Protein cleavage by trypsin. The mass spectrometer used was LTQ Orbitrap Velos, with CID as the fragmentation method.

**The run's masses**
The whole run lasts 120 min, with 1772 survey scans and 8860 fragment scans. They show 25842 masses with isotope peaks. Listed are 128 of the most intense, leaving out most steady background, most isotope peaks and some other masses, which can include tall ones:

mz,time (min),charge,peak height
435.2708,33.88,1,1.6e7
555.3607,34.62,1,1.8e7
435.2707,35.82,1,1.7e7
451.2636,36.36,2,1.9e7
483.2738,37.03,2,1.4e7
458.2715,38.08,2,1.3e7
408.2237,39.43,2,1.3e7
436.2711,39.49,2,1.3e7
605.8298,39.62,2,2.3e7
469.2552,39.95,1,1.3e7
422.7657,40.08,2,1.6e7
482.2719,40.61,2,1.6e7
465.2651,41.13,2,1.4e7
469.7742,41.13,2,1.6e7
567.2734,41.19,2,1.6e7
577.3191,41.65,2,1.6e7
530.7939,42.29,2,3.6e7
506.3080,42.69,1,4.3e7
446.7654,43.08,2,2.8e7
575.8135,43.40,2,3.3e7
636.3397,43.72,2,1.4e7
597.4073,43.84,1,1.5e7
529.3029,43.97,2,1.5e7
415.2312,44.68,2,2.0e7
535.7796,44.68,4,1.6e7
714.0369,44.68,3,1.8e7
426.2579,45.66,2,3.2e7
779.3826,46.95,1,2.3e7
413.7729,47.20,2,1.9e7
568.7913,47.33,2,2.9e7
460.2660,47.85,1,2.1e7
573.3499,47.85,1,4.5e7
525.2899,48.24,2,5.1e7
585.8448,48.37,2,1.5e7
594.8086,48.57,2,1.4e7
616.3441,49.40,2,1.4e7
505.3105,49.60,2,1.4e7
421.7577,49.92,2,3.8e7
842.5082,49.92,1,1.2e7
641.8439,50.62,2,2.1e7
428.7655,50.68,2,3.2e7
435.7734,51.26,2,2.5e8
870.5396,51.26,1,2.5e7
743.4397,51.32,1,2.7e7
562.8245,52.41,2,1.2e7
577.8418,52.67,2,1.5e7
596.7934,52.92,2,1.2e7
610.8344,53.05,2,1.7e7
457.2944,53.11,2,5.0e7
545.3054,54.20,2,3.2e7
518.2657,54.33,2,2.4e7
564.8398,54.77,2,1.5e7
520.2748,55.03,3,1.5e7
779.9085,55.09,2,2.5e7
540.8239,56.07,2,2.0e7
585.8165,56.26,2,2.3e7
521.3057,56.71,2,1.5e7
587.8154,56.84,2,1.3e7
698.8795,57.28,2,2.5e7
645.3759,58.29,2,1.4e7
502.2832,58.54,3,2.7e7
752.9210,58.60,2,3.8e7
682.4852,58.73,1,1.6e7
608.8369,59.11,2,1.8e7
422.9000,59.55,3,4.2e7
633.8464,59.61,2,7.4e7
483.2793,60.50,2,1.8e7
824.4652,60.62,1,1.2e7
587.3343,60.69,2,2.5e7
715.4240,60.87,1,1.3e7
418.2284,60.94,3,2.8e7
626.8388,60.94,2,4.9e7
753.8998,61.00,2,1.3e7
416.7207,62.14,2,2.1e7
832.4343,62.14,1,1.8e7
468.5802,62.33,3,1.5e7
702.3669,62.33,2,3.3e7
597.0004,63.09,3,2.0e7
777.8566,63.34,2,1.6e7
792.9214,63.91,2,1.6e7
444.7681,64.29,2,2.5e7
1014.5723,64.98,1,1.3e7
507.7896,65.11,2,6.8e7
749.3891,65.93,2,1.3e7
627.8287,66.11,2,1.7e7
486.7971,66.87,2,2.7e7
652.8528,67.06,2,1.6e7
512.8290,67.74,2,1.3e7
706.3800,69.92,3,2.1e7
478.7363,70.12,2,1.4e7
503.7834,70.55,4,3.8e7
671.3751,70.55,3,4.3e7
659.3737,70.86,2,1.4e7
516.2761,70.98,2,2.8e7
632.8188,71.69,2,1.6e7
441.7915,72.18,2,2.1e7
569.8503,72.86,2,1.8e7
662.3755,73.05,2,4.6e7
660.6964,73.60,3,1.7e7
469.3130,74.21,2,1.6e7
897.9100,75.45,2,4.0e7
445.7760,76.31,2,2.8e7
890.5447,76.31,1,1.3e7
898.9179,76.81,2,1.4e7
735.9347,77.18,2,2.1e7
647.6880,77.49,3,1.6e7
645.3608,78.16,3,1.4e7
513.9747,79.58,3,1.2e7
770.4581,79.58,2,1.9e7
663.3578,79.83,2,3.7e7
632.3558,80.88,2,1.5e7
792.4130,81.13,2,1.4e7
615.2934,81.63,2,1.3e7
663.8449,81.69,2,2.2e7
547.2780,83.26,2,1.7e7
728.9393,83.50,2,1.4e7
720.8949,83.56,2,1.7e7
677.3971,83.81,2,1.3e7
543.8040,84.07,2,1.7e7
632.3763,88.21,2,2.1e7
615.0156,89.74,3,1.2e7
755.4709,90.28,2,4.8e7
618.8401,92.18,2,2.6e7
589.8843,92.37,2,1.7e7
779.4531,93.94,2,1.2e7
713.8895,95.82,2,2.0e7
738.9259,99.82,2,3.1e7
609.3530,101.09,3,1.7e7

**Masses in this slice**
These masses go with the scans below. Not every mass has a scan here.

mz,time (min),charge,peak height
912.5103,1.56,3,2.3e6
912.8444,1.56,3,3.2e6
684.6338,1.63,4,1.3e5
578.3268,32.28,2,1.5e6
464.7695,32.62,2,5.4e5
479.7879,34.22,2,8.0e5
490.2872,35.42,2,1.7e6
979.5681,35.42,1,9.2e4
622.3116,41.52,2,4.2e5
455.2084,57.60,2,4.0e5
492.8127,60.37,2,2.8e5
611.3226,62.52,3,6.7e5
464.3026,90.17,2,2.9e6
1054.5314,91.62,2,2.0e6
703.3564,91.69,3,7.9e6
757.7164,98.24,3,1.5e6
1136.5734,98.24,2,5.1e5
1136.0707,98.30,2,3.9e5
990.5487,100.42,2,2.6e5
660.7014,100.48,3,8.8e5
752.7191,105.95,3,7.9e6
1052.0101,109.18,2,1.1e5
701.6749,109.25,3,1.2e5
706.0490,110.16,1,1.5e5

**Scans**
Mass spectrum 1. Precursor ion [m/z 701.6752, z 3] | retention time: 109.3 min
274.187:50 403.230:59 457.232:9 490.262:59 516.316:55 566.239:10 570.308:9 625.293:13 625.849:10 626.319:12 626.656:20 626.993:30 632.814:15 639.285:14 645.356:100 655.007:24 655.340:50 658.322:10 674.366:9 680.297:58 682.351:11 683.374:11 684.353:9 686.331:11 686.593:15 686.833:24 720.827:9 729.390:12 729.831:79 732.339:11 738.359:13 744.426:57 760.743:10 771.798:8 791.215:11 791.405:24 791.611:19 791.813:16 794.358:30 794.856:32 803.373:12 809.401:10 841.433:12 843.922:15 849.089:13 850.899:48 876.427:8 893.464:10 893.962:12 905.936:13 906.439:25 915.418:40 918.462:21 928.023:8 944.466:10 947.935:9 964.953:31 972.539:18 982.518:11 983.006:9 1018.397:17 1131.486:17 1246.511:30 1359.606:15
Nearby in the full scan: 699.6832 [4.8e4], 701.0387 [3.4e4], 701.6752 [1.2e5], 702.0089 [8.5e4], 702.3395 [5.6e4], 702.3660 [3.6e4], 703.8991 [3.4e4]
Matched peaks: 274.187 = y2 +VR; 403.230 = y3 +E; 516.316 = y4 +L; 645.356 = y5 +E; 744.426 = y6 +V; 972.539 = y8 +DL; 843.922 = y14++; 893.464 = y15++ +V; 1018.397 = b9; 1131.486 = b10 +L; 1246.511 = b11 +D; 1359.606 = b12 +L; 457.232 = DLVE internal; 893.962 = y15++ 13C
Top hit: ADMVDDEELLDLVELEVR
Confidence: 0.99

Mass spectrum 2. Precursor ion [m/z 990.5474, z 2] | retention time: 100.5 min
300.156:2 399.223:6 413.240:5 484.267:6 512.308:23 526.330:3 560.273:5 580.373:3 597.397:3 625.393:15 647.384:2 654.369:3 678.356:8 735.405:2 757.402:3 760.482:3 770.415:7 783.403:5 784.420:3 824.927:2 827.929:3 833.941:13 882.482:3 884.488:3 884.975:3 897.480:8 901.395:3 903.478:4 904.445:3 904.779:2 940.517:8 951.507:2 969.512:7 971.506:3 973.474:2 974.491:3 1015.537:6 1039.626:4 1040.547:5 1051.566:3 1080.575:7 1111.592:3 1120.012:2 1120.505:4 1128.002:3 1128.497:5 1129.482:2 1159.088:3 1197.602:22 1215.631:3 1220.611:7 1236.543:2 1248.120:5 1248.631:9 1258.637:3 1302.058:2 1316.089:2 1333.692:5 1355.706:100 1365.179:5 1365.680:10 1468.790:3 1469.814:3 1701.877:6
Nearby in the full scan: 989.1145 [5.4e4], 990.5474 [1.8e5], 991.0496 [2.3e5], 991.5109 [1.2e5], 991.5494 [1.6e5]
Matched peaks: 484.267 = y4; 654.369 = y6 +AV; 783.403 = y7 +E; 882.482 = y8 +V; 969.512 = y9 +S; 1040.547 = y10 +A; 1111.592 = y11 +A; 1258.637 = y12 +F; 1355.706 = y13 +P; 678.356 = y13++; 1468.790 = y14 +I; 770.415 = y15++ +A; 827.929 = y16++ +D; 512.308 = b5; 625.393 = b6 +I; 951.507 = y9-H2O; 597.397 = a6; 300.156 = IDA internal; 399.223 = VIDA internal; 413.240 = IDAI internal
Top hit: LVIDAIPFAASVEAVATHR
Confidence: 0.99

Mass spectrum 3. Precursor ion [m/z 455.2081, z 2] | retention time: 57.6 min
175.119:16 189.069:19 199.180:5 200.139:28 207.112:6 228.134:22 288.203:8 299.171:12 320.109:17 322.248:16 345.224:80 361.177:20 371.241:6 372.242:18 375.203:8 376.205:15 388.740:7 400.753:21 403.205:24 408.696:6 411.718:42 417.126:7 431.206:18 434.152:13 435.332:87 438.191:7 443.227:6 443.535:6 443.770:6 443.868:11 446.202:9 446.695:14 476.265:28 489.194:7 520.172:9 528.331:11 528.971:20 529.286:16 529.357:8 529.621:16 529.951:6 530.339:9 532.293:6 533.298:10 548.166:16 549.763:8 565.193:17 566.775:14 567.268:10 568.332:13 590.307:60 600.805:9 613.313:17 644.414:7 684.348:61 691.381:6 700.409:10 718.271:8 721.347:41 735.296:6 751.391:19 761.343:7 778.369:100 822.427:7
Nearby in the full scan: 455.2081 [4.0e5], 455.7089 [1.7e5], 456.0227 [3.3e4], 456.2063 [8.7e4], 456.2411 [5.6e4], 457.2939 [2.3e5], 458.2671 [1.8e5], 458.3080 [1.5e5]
Matched peaks: 175.119 = y1 +R; 288.203 = y2 +L; 345.224 = y3 +G; 476.265 = y4 +M; 590.307 = y5 +N; 721.347 = y6 +M; 361.177 = y6++; 778.369 = y7 +G; 189.069 = b2 +MG; 320.109 = b3 +M; 434.152 = b4 +N; 565.193 = b5 +M; 735.296 = b7 +GL; 761.343 = y7-NH3; 417.126 = b4-NH3; 548.166 = b5-NH3; 718.271 = b7-NH3; 446.202 = parent-H2O++; 446.695 = parent-NH3++
Top hit: MGMNMGLR
Confidence: 0.99

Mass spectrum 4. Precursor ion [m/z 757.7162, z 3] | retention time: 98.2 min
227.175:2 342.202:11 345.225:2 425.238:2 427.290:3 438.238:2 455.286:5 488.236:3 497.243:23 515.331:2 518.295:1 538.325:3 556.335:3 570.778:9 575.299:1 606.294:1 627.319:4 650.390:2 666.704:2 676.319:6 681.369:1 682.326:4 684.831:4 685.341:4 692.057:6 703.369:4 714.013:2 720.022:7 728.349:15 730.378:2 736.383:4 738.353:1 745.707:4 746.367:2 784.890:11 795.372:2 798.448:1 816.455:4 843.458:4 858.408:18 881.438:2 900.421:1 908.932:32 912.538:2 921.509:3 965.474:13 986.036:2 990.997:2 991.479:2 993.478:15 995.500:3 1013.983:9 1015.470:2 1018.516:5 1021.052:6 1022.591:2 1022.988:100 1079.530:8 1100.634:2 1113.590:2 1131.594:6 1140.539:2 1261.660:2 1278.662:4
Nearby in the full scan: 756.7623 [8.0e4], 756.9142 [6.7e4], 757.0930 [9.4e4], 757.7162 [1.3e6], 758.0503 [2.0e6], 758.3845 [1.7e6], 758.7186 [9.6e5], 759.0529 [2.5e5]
Matched peaks: 438.238 = y4; 575.299 = y5 +H; 738.353 = y6 +Y; 795.372 = y7 +G; 993.478 = y9 +PT; 497.243 = y9++; 1140.539 = y10 +F; 570.778 = y10++; 627.319 = y11++ +I; 684.831 = y12++ +D; 728.349 = y13++ +S; 784.890 = y14++ +L; 858.408 = y15++ +M[Oxidation]; 908.932 = y16++ +T; 965.474 = y17++ +L; 1022.988 = y18++ +D; 682.326 = y18+++; 1079.530 = y19++ +L; 720.022 = y19+++; 227.175 = b2 +IL; 342.202 = b3 +D; 455.286 = b4 +L; 556.335 = b5 +T; 703.369 = b6 +M[Oxidation]; 816.455 = b7 +L; 1018.516 = b9 +SD; 1131.594 = b10 +I; 1278.662 = b11 +F; 488.236 = y9-H2O++; 676.319 = y12-NH3++; 900.421 = y16-NH3++; 1013.983 = y18-H2O++; 538.325 = b5-H2O; 798.448 = b7-H2O; 1113.590 = b10-H2O; 427.290 = a4; 736.383 = parent-CH4SO+++
Top hit: ILDLTM[Oxidation]LSDIFPTGYHGAYK
Confidence: 0.99

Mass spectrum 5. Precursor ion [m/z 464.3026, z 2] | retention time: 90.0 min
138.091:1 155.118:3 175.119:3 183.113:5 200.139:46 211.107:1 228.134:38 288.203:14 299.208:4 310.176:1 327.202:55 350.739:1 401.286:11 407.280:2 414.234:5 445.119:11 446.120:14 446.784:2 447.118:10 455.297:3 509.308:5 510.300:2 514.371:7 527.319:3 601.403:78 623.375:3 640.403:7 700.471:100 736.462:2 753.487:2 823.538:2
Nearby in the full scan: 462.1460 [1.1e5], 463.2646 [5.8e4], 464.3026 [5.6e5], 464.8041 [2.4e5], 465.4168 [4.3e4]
Matched peaks: 175.119 = y1 +R; 288.203 = y2 +L; 401.286 = y3 +I; 601.403 = y5 +IS; 700.471 = y6 +V; 350.739 = y6++; 407.280 = y7++ +L; 228.134 = b2 +NL; 327.202 = b3 +V; 527.319 = b5 +IS; 640.403 = b6 +I; 753.487 = b7 +L; 211.107 = b2-NH3; 310.176 = b3-NH3; 509.308 = b5-H2O; 623.375 = b6-NH3; 736.462 = b7-NH3; 200.139 = a2; 299.208 = a3; 455.297 = parent-H2O++
Top hit: NLVISILR
Confidence: 0.45
Close rivals: NIVLSILR, 0.45; NLVSIILR, 0.05

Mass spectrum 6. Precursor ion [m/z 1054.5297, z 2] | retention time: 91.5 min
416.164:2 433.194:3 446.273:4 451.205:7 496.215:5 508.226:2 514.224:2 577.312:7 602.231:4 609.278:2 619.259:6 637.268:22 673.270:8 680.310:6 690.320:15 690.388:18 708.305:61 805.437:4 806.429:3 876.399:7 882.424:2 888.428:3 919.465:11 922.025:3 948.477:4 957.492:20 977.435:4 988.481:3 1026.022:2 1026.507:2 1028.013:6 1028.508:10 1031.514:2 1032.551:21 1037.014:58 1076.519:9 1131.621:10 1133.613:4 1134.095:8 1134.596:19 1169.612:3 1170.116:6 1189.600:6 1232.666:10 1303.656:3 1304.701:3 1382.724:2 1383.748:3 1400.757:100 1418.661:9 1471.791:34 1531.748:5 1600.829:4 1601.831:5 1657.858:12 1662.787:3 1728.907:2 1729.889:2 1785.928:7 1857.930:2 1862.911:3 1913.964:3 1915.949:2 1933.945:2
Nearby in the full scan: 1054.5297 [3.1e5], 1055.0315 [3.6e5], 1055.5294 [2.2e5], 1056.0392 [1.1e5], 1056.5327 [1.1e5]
Matched peaks: 446.273 = y4; 577.312 = y5 +M; 919.465 = y8 +NDI; 1032.551 = y9 +L; 1131.621 = y10 +V; 1232.666 = y11 +T; 1400.757 = y13 +PA; 1471.791 = y14 +A; 1600.829 = y15 +E; 1657.858 = y16 +G; 1728.907 = y17 +A; 1785.928 = y18 +G; 1913.964 = y20 +GA; 957.492 = y20++; 1026.022 = y21++ +H; 451.205 = b6; 508.226 = b7 +G; 637.268 = b8 +E; 708.305 = b9 +A; 876.399 = b11 +PA; 977.435 = b12 +T; 1076.519 = b13 +V; 1189.600 = b14 +L; 1418.661 = b16 +ND; 1531.748 = b17 +I; 1662.787 = b18 +M; 882.424 = b19++ +T; 1862.911 = b20 +V; 1933.945 = b21 +A; 948.477 = y20-H2O++; 433.194 = b6-H2O; 619.259 = b8-H2O; 1915.949 = b21-H2O; 609.278 = a8; 680.310 = a9; 1601.831 = y15 13C
Top hit: GHGAGAGEAPATVLNDIMTVAR
Confidence: 0.99

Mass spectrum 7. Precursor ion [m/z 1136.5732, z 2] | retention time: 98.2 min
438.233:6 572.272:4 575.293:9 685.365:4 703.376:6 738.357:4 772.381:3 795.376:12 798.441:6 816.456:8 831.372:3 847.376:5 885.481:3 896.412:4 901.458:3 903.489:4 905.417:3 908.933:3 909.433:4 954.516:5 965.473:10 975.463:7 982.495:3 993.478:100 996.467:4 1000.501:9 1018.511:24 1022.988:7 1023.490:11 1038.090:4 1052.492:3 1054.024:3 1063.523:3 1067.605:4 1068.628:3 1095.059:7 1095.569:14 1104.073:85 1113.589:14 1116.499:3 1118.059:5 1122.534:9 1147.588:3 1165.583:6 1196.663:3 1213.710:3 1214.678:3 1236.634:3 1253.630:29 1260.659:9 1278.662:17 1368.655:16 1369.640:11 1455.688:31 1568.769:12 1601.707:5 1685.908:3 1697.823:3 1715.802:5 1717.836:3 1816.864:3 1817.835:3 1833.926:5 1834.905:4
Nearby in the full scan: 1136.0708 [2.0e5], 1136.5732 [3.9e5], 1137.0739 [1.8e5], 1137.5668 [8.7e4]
Matched peaks: 438.233 = y4; 575.293 = y5 +H; 738.357 = y6 +Y; 795.376 = y7 +G; 993.478 = y9 +PT; 1253.630 = y11 +IF; 1368.655 = y12 +D; 1455.688 = y13 +S; 1568.769 = y14 +L; 1715.802 = y15 +M[Oxidation]; 1816.864 = y16 +T; 908.933 = y16++; 965.473 = y17++ +L; 1022.988 = y18++ +D; 703.376 = b6; 816.456 = b7 +L; 903.489 = b8 +S; 1018.511 = b9 +D; 1278.662 = b11 +IF; 975.463 = y9-H2O; 1122.534 = y10-H2O; 685.365 = b6-H2O; 798.441 = b7-H2O; 885.481 = b8-H2O; 954.516 = b9-CH4SO; 1000.501 = b9-H2O; 1113.589 = b10-H2O; 1260.659 = b11-H2O; 1104.073 = parent-CH4SO++; 909.433 = y16++ 13C; 1023.490 = y18++ 13C
Top hit: ILDLTM[Oxidation]LSDIFPTGYHGAYK at M+1
Confidence: 0.99

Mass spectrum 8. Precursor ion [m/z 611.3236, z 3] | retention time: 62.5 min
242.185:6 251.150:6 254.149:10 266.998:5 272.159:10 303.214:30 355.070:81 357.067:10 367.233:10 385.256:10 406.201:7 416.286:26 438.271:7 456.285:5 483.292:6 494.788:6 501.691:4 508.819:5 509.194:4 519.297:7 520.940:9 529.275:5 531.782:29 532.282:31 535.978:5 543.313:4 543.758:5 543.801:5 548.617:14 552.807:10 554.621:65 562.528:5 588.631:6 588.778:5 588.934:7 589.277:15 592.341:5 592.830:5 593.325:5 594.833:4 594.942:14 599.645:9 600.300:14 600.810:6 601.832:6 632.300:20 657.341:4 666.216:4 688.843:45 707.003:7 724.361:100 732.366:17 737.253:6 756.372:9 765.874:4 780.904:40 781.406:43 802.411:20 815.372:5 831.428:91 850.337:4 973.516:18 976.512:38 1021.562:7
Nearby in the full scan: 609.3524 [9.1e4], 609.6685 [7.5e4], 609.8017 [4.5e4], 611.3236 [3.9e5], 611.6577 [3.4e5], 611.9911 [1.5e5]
Matched peaks: 303.214 = y2 +KR; 406.201 = y6++; 588.778 = y9++ +HVE; 632.300 = y10++ +S; 688.843 = y11++ +I; 724.361 = y12++ +A; 780.904 = y13++ +I; 520.940 = y13+++; 831.428 = y14++ +T; 554.621 = y14+++; 272.159 = b3 +GIT; 456.285 = b5 +IA; 1021.562 = b10; 657.341 = b12++ +YE; 254.149 = b3-H2O; 367.233 = b4-H2O; 438.271 = b5-H2O; 756.372 = b14-H2O++; 781.406 = y13++ 13C
Top hit: GITIAISHVEYETDKR
Confidence: 0.99

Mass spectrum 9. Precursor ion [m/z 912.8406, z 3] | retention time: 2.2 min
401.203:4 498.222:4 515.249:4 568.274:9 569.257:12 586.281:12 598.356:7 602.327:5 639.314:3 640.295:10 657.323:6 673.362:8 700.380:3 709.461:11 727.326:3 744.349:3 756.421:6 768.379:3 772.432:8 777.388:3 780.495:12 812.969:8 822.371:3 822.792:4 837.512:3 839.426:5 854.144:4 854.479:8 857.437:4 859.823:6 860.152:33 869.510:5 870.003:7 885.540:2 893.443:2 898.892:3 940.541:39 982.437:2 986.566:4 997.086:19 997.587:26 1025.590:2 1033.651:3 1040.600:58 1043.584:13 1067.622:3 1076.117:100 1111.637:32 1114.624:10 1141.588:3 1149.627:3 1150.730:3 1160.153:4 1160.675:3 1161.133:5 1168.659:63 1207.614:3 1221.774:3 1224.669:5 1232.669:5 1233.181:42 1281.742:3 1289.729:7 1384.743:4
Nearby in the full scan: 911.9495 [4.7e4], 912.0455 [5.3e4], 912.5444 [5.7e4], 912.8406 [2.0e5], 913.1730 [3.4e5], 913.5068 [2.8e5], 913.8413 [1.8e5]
Matched peaks: 598.356 = y5; 1067.622 = y10; 756.421 = y14++; 812.969 = y15++ +L; 869.510 = y16++ +L; 940.541 = y18++ +AA; 997.086 = y19++ +I; 1040.600 = y20++ +S; 1076.117 = y21++ +A; 1111.637 = y22++ +A; 1168.659 = y23++ +N; 1233.181 = y24++ +Q[Deamidated]; 1289.729 = y25++ +L; 860.152 = y25+++; 401.203 = b4; 515.249 = b5 +N; 586.281 = b6 +A; 657.323 = b7 +A; 744.349 = b8 +S; 857.437 = b9 +I; 1160.153 = y23-NH3++; 1224.669 = y24-NH3++; 498.222 = b5-NH3; 568.274 = b6-H2O; 569.257 = b6-NH3; 639.314 = b7-H2O; 640.295 = b7-NH3; 727.326 = b8-NH3; 839.426 = b9-H2O; 997.587 = y19++ 13C
Top hit: SALQ[Deamidated]NAASIAALLLTTEALVADKPEPK
Confidence: 0.98

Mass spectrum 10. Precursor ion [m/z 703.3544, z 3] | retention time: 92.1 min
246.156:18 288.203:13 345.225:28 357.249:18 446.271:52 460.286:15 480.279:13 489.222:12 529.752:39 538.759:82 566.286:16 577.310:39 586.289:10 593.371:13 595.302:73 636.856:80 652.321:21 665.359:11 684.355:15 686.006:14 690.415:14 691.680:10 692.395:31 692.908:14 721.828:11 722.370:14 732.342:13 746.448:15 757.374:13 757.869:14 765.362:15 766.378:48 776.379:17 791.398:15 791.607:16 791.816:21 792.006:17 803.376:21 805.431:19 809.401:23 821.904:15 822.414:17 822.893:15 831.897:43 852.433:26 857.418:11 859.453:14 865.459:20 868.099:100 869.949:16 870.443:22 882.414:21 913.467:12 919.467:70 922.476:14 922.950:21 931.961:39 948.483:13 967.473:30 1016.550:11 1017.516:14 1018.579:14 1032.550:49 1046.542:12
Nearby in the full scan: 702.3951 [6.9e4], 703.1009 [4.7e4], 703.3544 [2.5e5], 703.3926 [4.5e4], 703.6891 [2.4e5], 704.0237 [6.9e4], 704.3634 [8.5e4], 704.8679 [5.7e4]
The same neutral mass as scan 6, at another charge. The peaks in common include scan 6's b19++, y4, y5, y8 and y9.
Matched peaks: 246.156 = y2 +AR; 345.225 = y3 +V; 446.271 = y4 +T; 577.310 = y5 +M; 805.431 = y7 +DI; 919.467 = y8 +N; 1032.550 = y9 +L; 489.222 = b12++; 538.759 = b13++ +V; 595.302 = b14++ +L; 652.321 = b15++ +N; 766.378 = b17++ +DI; 831.897 = b18++ +M; 882.414 = b19++ +T; 931.961 = b20++ +V; 967.473 = b21++ +A; 948.483 = y20-H2O++; 1017.516 = y21-NH3++; 529.752 = b13-H2O++; 586.289 = b14-H2O++; 757.374 = b17-H2O++; 757.869 = b17-NH3++; 822.893 = b18-H2O++; 922.950 = b20-H2O++
Top hit: GHGAGAGEAPATVLNDIMTVAR
Confidence: 0.90

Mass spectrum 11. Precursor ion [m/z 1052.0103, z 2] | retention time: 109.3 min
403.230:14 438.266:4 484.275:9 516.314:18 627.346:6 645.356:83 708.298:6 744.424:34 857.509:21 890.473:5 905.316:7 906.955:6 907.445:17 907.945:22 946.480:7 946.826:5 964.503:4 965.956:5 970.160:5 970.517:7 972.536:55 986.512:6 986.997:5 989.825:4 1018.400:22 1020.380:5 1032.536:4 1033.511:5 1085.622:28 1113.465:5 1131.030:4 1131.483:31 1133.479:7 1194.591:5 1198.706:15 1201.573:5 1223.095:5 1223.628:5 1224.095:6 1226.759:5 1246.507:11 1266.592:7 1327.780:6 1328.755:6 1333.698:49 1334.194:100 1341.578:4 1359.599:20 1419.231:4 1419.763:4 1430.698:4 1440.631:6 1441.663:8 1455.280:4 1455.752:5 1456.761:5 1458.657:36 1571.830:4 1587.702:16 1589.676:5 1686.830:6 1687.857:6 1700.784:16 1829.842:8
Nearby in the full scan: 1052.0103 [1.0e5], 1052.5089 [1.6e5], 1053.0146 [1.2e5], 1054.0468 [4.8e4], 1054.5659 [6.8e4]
Same neutral mass as scan 1, in a different charge state and at about the same time. Recurring here: that scan's b10, b11, b12, y3, y4, y5, y6 and y8.
Matched peaks: 403.230 = y3 +EVR; 516.314 = y4 +L; 645.356 = y5 +E; 744.424 = y6 +V; 857.509 = y7 +L; 972.536 = y8 +D; 1085.622 = y9 +L; 1198.706 = y10 +L; 1571.830 = y13 +DEE; 1686.830 = y14 +D; 905.316 = b8; 1018.400 = b9 +L; 1131.483 = b10 +L; 1246.507 = b11 +D; 1359.599 = b12 +L; 1458.657 = b13 +V; 1587.702 = b14 +E; 1700.784 = b15 +L; 1829.842 = b16 +E; 627.346 = y5-H2O; 1113.465 = b10-H2O; 1341.578 = b12-H2O; 1440.631 = b13-H2O
Top hit: ADMVDDEELLDLVELEVR
Confidence: 0.99

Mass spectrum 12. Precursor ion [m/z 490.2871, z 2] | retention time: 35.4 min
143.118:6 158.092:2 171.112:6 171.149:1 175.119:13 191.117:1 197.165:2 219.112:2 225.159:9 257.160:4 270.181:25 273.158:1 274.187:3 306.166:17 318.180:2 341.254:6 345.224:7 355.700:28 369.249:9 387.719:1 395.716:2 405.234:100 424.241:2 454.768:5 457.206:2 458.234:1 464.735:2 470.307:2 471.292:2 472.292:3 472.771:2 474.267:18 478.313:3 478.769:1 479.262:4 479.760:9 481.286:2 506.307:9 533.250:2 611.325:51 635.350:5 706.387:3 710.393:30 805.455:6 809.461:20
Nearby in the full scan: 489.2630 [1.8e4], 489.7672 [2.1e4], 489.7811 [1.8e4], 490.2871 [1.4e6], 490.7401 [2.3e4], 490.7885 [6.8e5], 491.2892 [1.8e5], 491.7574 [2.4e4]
Matched peaks: 175.119 = y1 +R; 274.187 = y2 +V; 345.224 = y3 +A; 474.267 = y4 +E; 611.325 = y5 +H; 306.166 = y5++; 710.393 = y6 +V; 355.700 = y6++; 809.461 = y7 +V; 405.234 = y7++; 454.768 = y8++ +V; 171.112 = b2 +AV; 270.181 = b3 +V; 369.249 = b4 +V; 506.307 = b5 +H; 635.350 = b6 +E; 318.180 = b6++; 706.387 = b7 +A; 805.455 = b8 +V; 158.092 = y1-NH3; 257.160 = y2-NH3; 143.118 = a2; 341.254 = a4; 478.313 = a5; 481.286 = parent-H2O++
Top hit: AVVVHEAVR
Confidence: 0.99

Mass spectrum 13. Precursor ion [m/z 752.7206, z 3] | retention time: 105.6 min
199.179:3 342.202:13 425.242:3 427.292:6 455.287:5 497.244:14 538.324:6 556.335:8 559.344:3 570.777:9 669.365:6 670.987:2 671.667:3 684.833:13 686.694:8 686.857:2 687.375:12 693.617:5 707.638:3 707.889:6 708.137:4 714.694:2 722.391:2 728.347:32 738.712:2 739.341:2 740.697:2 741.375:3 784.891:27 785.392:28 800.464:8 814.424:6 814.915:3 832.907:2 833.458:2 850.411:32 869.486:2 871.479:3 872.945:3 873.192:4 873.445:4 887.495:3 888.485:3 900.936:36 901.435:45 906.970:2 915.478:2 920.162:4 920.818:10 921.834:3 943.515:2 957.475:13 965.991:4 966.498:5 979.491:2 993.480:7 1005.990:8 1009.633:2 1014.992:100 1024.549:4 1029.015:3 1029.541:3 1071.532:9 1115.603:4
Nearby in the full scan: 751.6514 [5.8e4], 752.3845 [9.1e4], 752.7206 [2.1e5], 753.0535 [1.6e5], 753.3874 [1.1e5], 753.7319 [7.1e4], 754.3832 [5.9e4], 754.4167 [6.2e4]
Matched peaks: 993.480 = y9; 497.244 = y9++; 570.777 = y10++ +F; 684.833 = y12++ +DI; 728.347 = y13++ +S; 784.891 = y14++ +L; 850.411 = y15++ +M; 900.936 = y16++ +T; 957.475 = y17++ +L; 1014.992 = y18++ +D; 1071.532 = y19++ +L; 714.694 = y19+++; 342.202 = b3 +ILD; 455.287 = b4 +L; 556.335 = b5 +T; 687.375 = b6 +M; 800.464 = b7 +L; 887.495 = b8 +S; 1115.603 = b10 +DI; 1005.990 = y18-H2O++; 538.324 = b5-H2O; 669.365 = b6-H2O; 869.486 = b8-H2O; 199.179 = a2; 427.292 = a4; 785.392 = y14++ 13C; 901.435 = y16++ 13C
Top hit: ILDLTMLSDIFPTGYHGAYK at M+1
Confidence: 0.99

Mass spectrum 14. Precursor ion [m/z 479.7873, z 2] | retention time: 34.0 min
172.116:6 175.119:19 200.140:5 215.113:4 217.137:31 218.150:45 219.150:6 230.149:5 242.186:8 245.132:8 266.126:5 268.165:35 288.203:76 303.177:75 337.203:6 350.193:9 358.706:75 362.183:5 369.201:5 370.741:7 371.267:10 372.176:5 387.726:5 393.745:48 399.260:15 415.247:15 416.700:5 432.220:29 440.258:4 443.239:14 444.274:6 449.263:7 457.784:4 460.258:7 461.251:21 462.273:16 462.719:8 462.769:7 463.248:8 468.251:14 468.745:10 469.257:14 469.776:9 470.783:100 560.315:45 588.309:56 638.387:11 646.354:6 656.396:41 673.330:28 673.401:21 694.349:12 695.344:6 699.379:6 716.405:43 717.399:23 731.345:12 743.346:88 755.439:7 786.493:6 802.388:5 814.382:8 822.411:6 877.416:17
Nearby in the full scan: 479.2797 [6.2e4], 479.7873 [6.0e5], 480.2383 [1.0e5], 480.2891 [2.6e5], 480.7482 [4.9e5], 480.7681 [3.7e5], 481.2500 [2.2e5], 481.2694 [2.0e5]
Matched peaks: 175.119 = y1 +R; 303.177 = y2 +Q; 432.220 = y3 +E; 560.315 = y4 +K; 673.401 = y5 +I; 337.203 = y5++; 393.745 = y6++ +L; 399.260 = b4; 656.396 = b6 +KE; 268.165 = b3-H2O; 638.387 = b6-H2O; 371.267 = a4; 470.783 = parent-H2O++
Top hit: ATLIKEQR
Confidence: 0.99

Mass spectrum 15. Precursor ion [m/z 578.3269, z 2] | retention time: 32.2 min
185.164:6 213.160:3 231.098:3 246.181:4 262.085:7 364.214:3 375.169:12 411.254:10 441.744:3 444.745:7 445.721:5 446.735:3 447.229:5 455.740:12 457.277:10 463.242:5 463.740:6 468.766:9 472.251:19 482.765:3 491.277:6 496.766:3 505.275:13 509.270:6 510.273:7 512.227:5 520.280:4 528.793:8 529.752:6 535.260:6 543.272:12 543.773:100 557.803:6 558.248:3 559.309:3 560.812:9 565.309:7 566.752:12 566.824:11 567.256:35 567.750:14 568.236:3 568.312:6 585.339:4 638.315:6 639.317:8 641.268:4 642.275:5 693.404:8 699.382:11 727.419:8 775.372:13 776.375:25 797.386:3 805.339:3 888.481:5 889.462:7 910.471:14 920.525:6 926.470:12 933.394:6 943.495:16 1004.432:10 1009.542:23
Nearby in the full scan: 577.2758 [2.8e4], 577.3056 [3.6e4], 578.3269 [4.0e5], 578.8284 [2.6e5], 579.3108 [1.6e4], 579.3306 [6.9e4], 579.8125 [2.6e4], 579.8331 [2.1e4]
Matched peaks: 246.181 = y2 +VK; 457.277 = y4 +PN; 727.419 = y6 +RN; 364.214 = y6++; 943.495 = y8 +SE; 472.251 = y8++; 528.793 = y9++ +L; 213.160 = b2 +VL; 585.339 = b5 +SER; 699.382 = b6 +N; 910.471 = b8 +PN; 455.740 = b8++; 1009.542 = b9 +V; 505.275 = b9++; 926.470 = y8-NH3; 463.242 = y8-H2O++; 463.740 = y8-NH3++; 520.280 = y9-NH3++; 568.312 = b5-NH3; 446.735 = b8-H2O++; 447.229 = b8-NH3++; 496.766 = b9-NH3++; 185.164 = a2
Top hit: VLSERNPNVK
Confidence: 0.99

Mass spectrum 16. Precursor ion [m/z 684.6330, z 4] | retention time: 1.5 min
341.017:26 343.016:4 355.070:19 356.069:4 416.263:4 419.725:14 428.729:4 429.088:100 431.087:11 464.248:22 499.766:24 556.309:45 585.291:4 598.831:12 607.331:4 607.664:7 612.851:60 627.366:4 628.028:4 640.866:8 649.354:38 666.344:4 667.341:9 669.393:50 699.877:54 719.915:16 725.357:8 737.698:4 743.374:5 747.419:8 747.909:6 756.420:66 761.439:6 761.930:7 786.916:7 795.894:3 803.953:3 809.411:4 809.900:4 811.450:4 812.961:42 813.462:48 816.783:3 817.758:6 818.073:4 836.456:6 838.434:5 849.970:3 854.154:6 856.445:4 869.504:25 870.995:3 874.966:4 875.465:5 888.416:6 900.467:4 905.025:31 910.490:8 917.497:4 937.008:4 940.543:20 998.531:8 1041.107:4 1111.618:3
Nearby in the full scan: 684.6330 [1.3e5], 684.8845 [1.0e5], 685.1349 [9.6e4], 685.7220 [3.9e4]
Against scan 9, this peptide measures about 1.00 Da lighter. Recurring here: that scan's y14++, y15++, y16++ and y18++. Shifted by that mass: scan 9's b9 to 856.445.
Matched peaks: 598.831 = y11++; 649.354 = y12++ +T; 699.877 = y13++ +T; 756.420 = y14++ +L; 812.961 = y15++ +L; 869.504 = y16++ +L; 905.025 = y17++ +A; 940.543 = y18++ +A; 627.366 = y18+++; 743.374 = b8; 856.445 = b9 +I; 998.531 = b11 +AA; 1111.618 = b12 +L; 747.419 = y14-H2O++; 747.909 = y14-NH3++; 803.953 = y15-H2O++; 725.357 = b8-H2O; 838.434 = b9-H2O; 813.462 = y15++ 13C
Top hit: SALQNAASIAALLLTTEALVADKPEPK
Confidence: 0.90

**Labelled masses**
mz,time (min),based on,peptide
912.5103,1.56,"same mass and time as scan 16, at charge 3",SALQNAASIAALLLTTEALVADKPEPK
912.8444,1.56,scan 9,SALQ[Deamidated]NAASIAALLLTTEALVADKPEPK
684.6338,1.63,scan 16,SALQNAASIAALLLTTEALVADKPEPK
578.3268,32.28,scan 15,VLSERNPNVK
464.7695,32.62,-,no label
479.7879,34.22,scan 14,ATLIKEQR
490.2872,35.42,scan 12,AVVVHEAVR
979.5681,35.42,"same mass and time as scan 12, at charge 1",AVVVHEAVR
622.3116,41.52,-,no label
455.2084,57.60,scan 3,MGMNMGLR
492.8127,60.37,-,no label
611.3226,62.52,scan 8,GITIAISHVEYETDKR
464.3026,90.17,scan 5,NLVISILR (I or L uncertain)
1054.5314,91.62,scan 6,GHGAGAGEAPATVLNDIMTVAR
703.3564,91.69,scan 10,GHGAGAGEAPATVLNDIMTVAR
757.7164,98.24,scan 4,ILDLTM[Oxidation]LSDIFPTGYHGAYK
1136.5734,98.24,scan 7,ILDLTM[Oxidation]LSDIFPTGYHGAYK at M+1
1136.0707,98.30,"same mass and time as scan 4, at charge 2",ILDLTM[Oxidation]LSDIFPTGYHGAYK
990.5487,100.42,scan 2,LVIDAIPFAASVEAVATHR
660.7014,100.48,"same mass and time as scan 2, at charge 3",LVIDAIPFAASVEAVATHR
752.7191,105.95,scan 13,ILDLTMLSDIFPTGYHGAYK at M+1
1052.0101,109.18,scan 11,ADMVDDEELLDLVELEVR
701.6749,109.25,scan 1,ADMVDDEELLDLVELEVR
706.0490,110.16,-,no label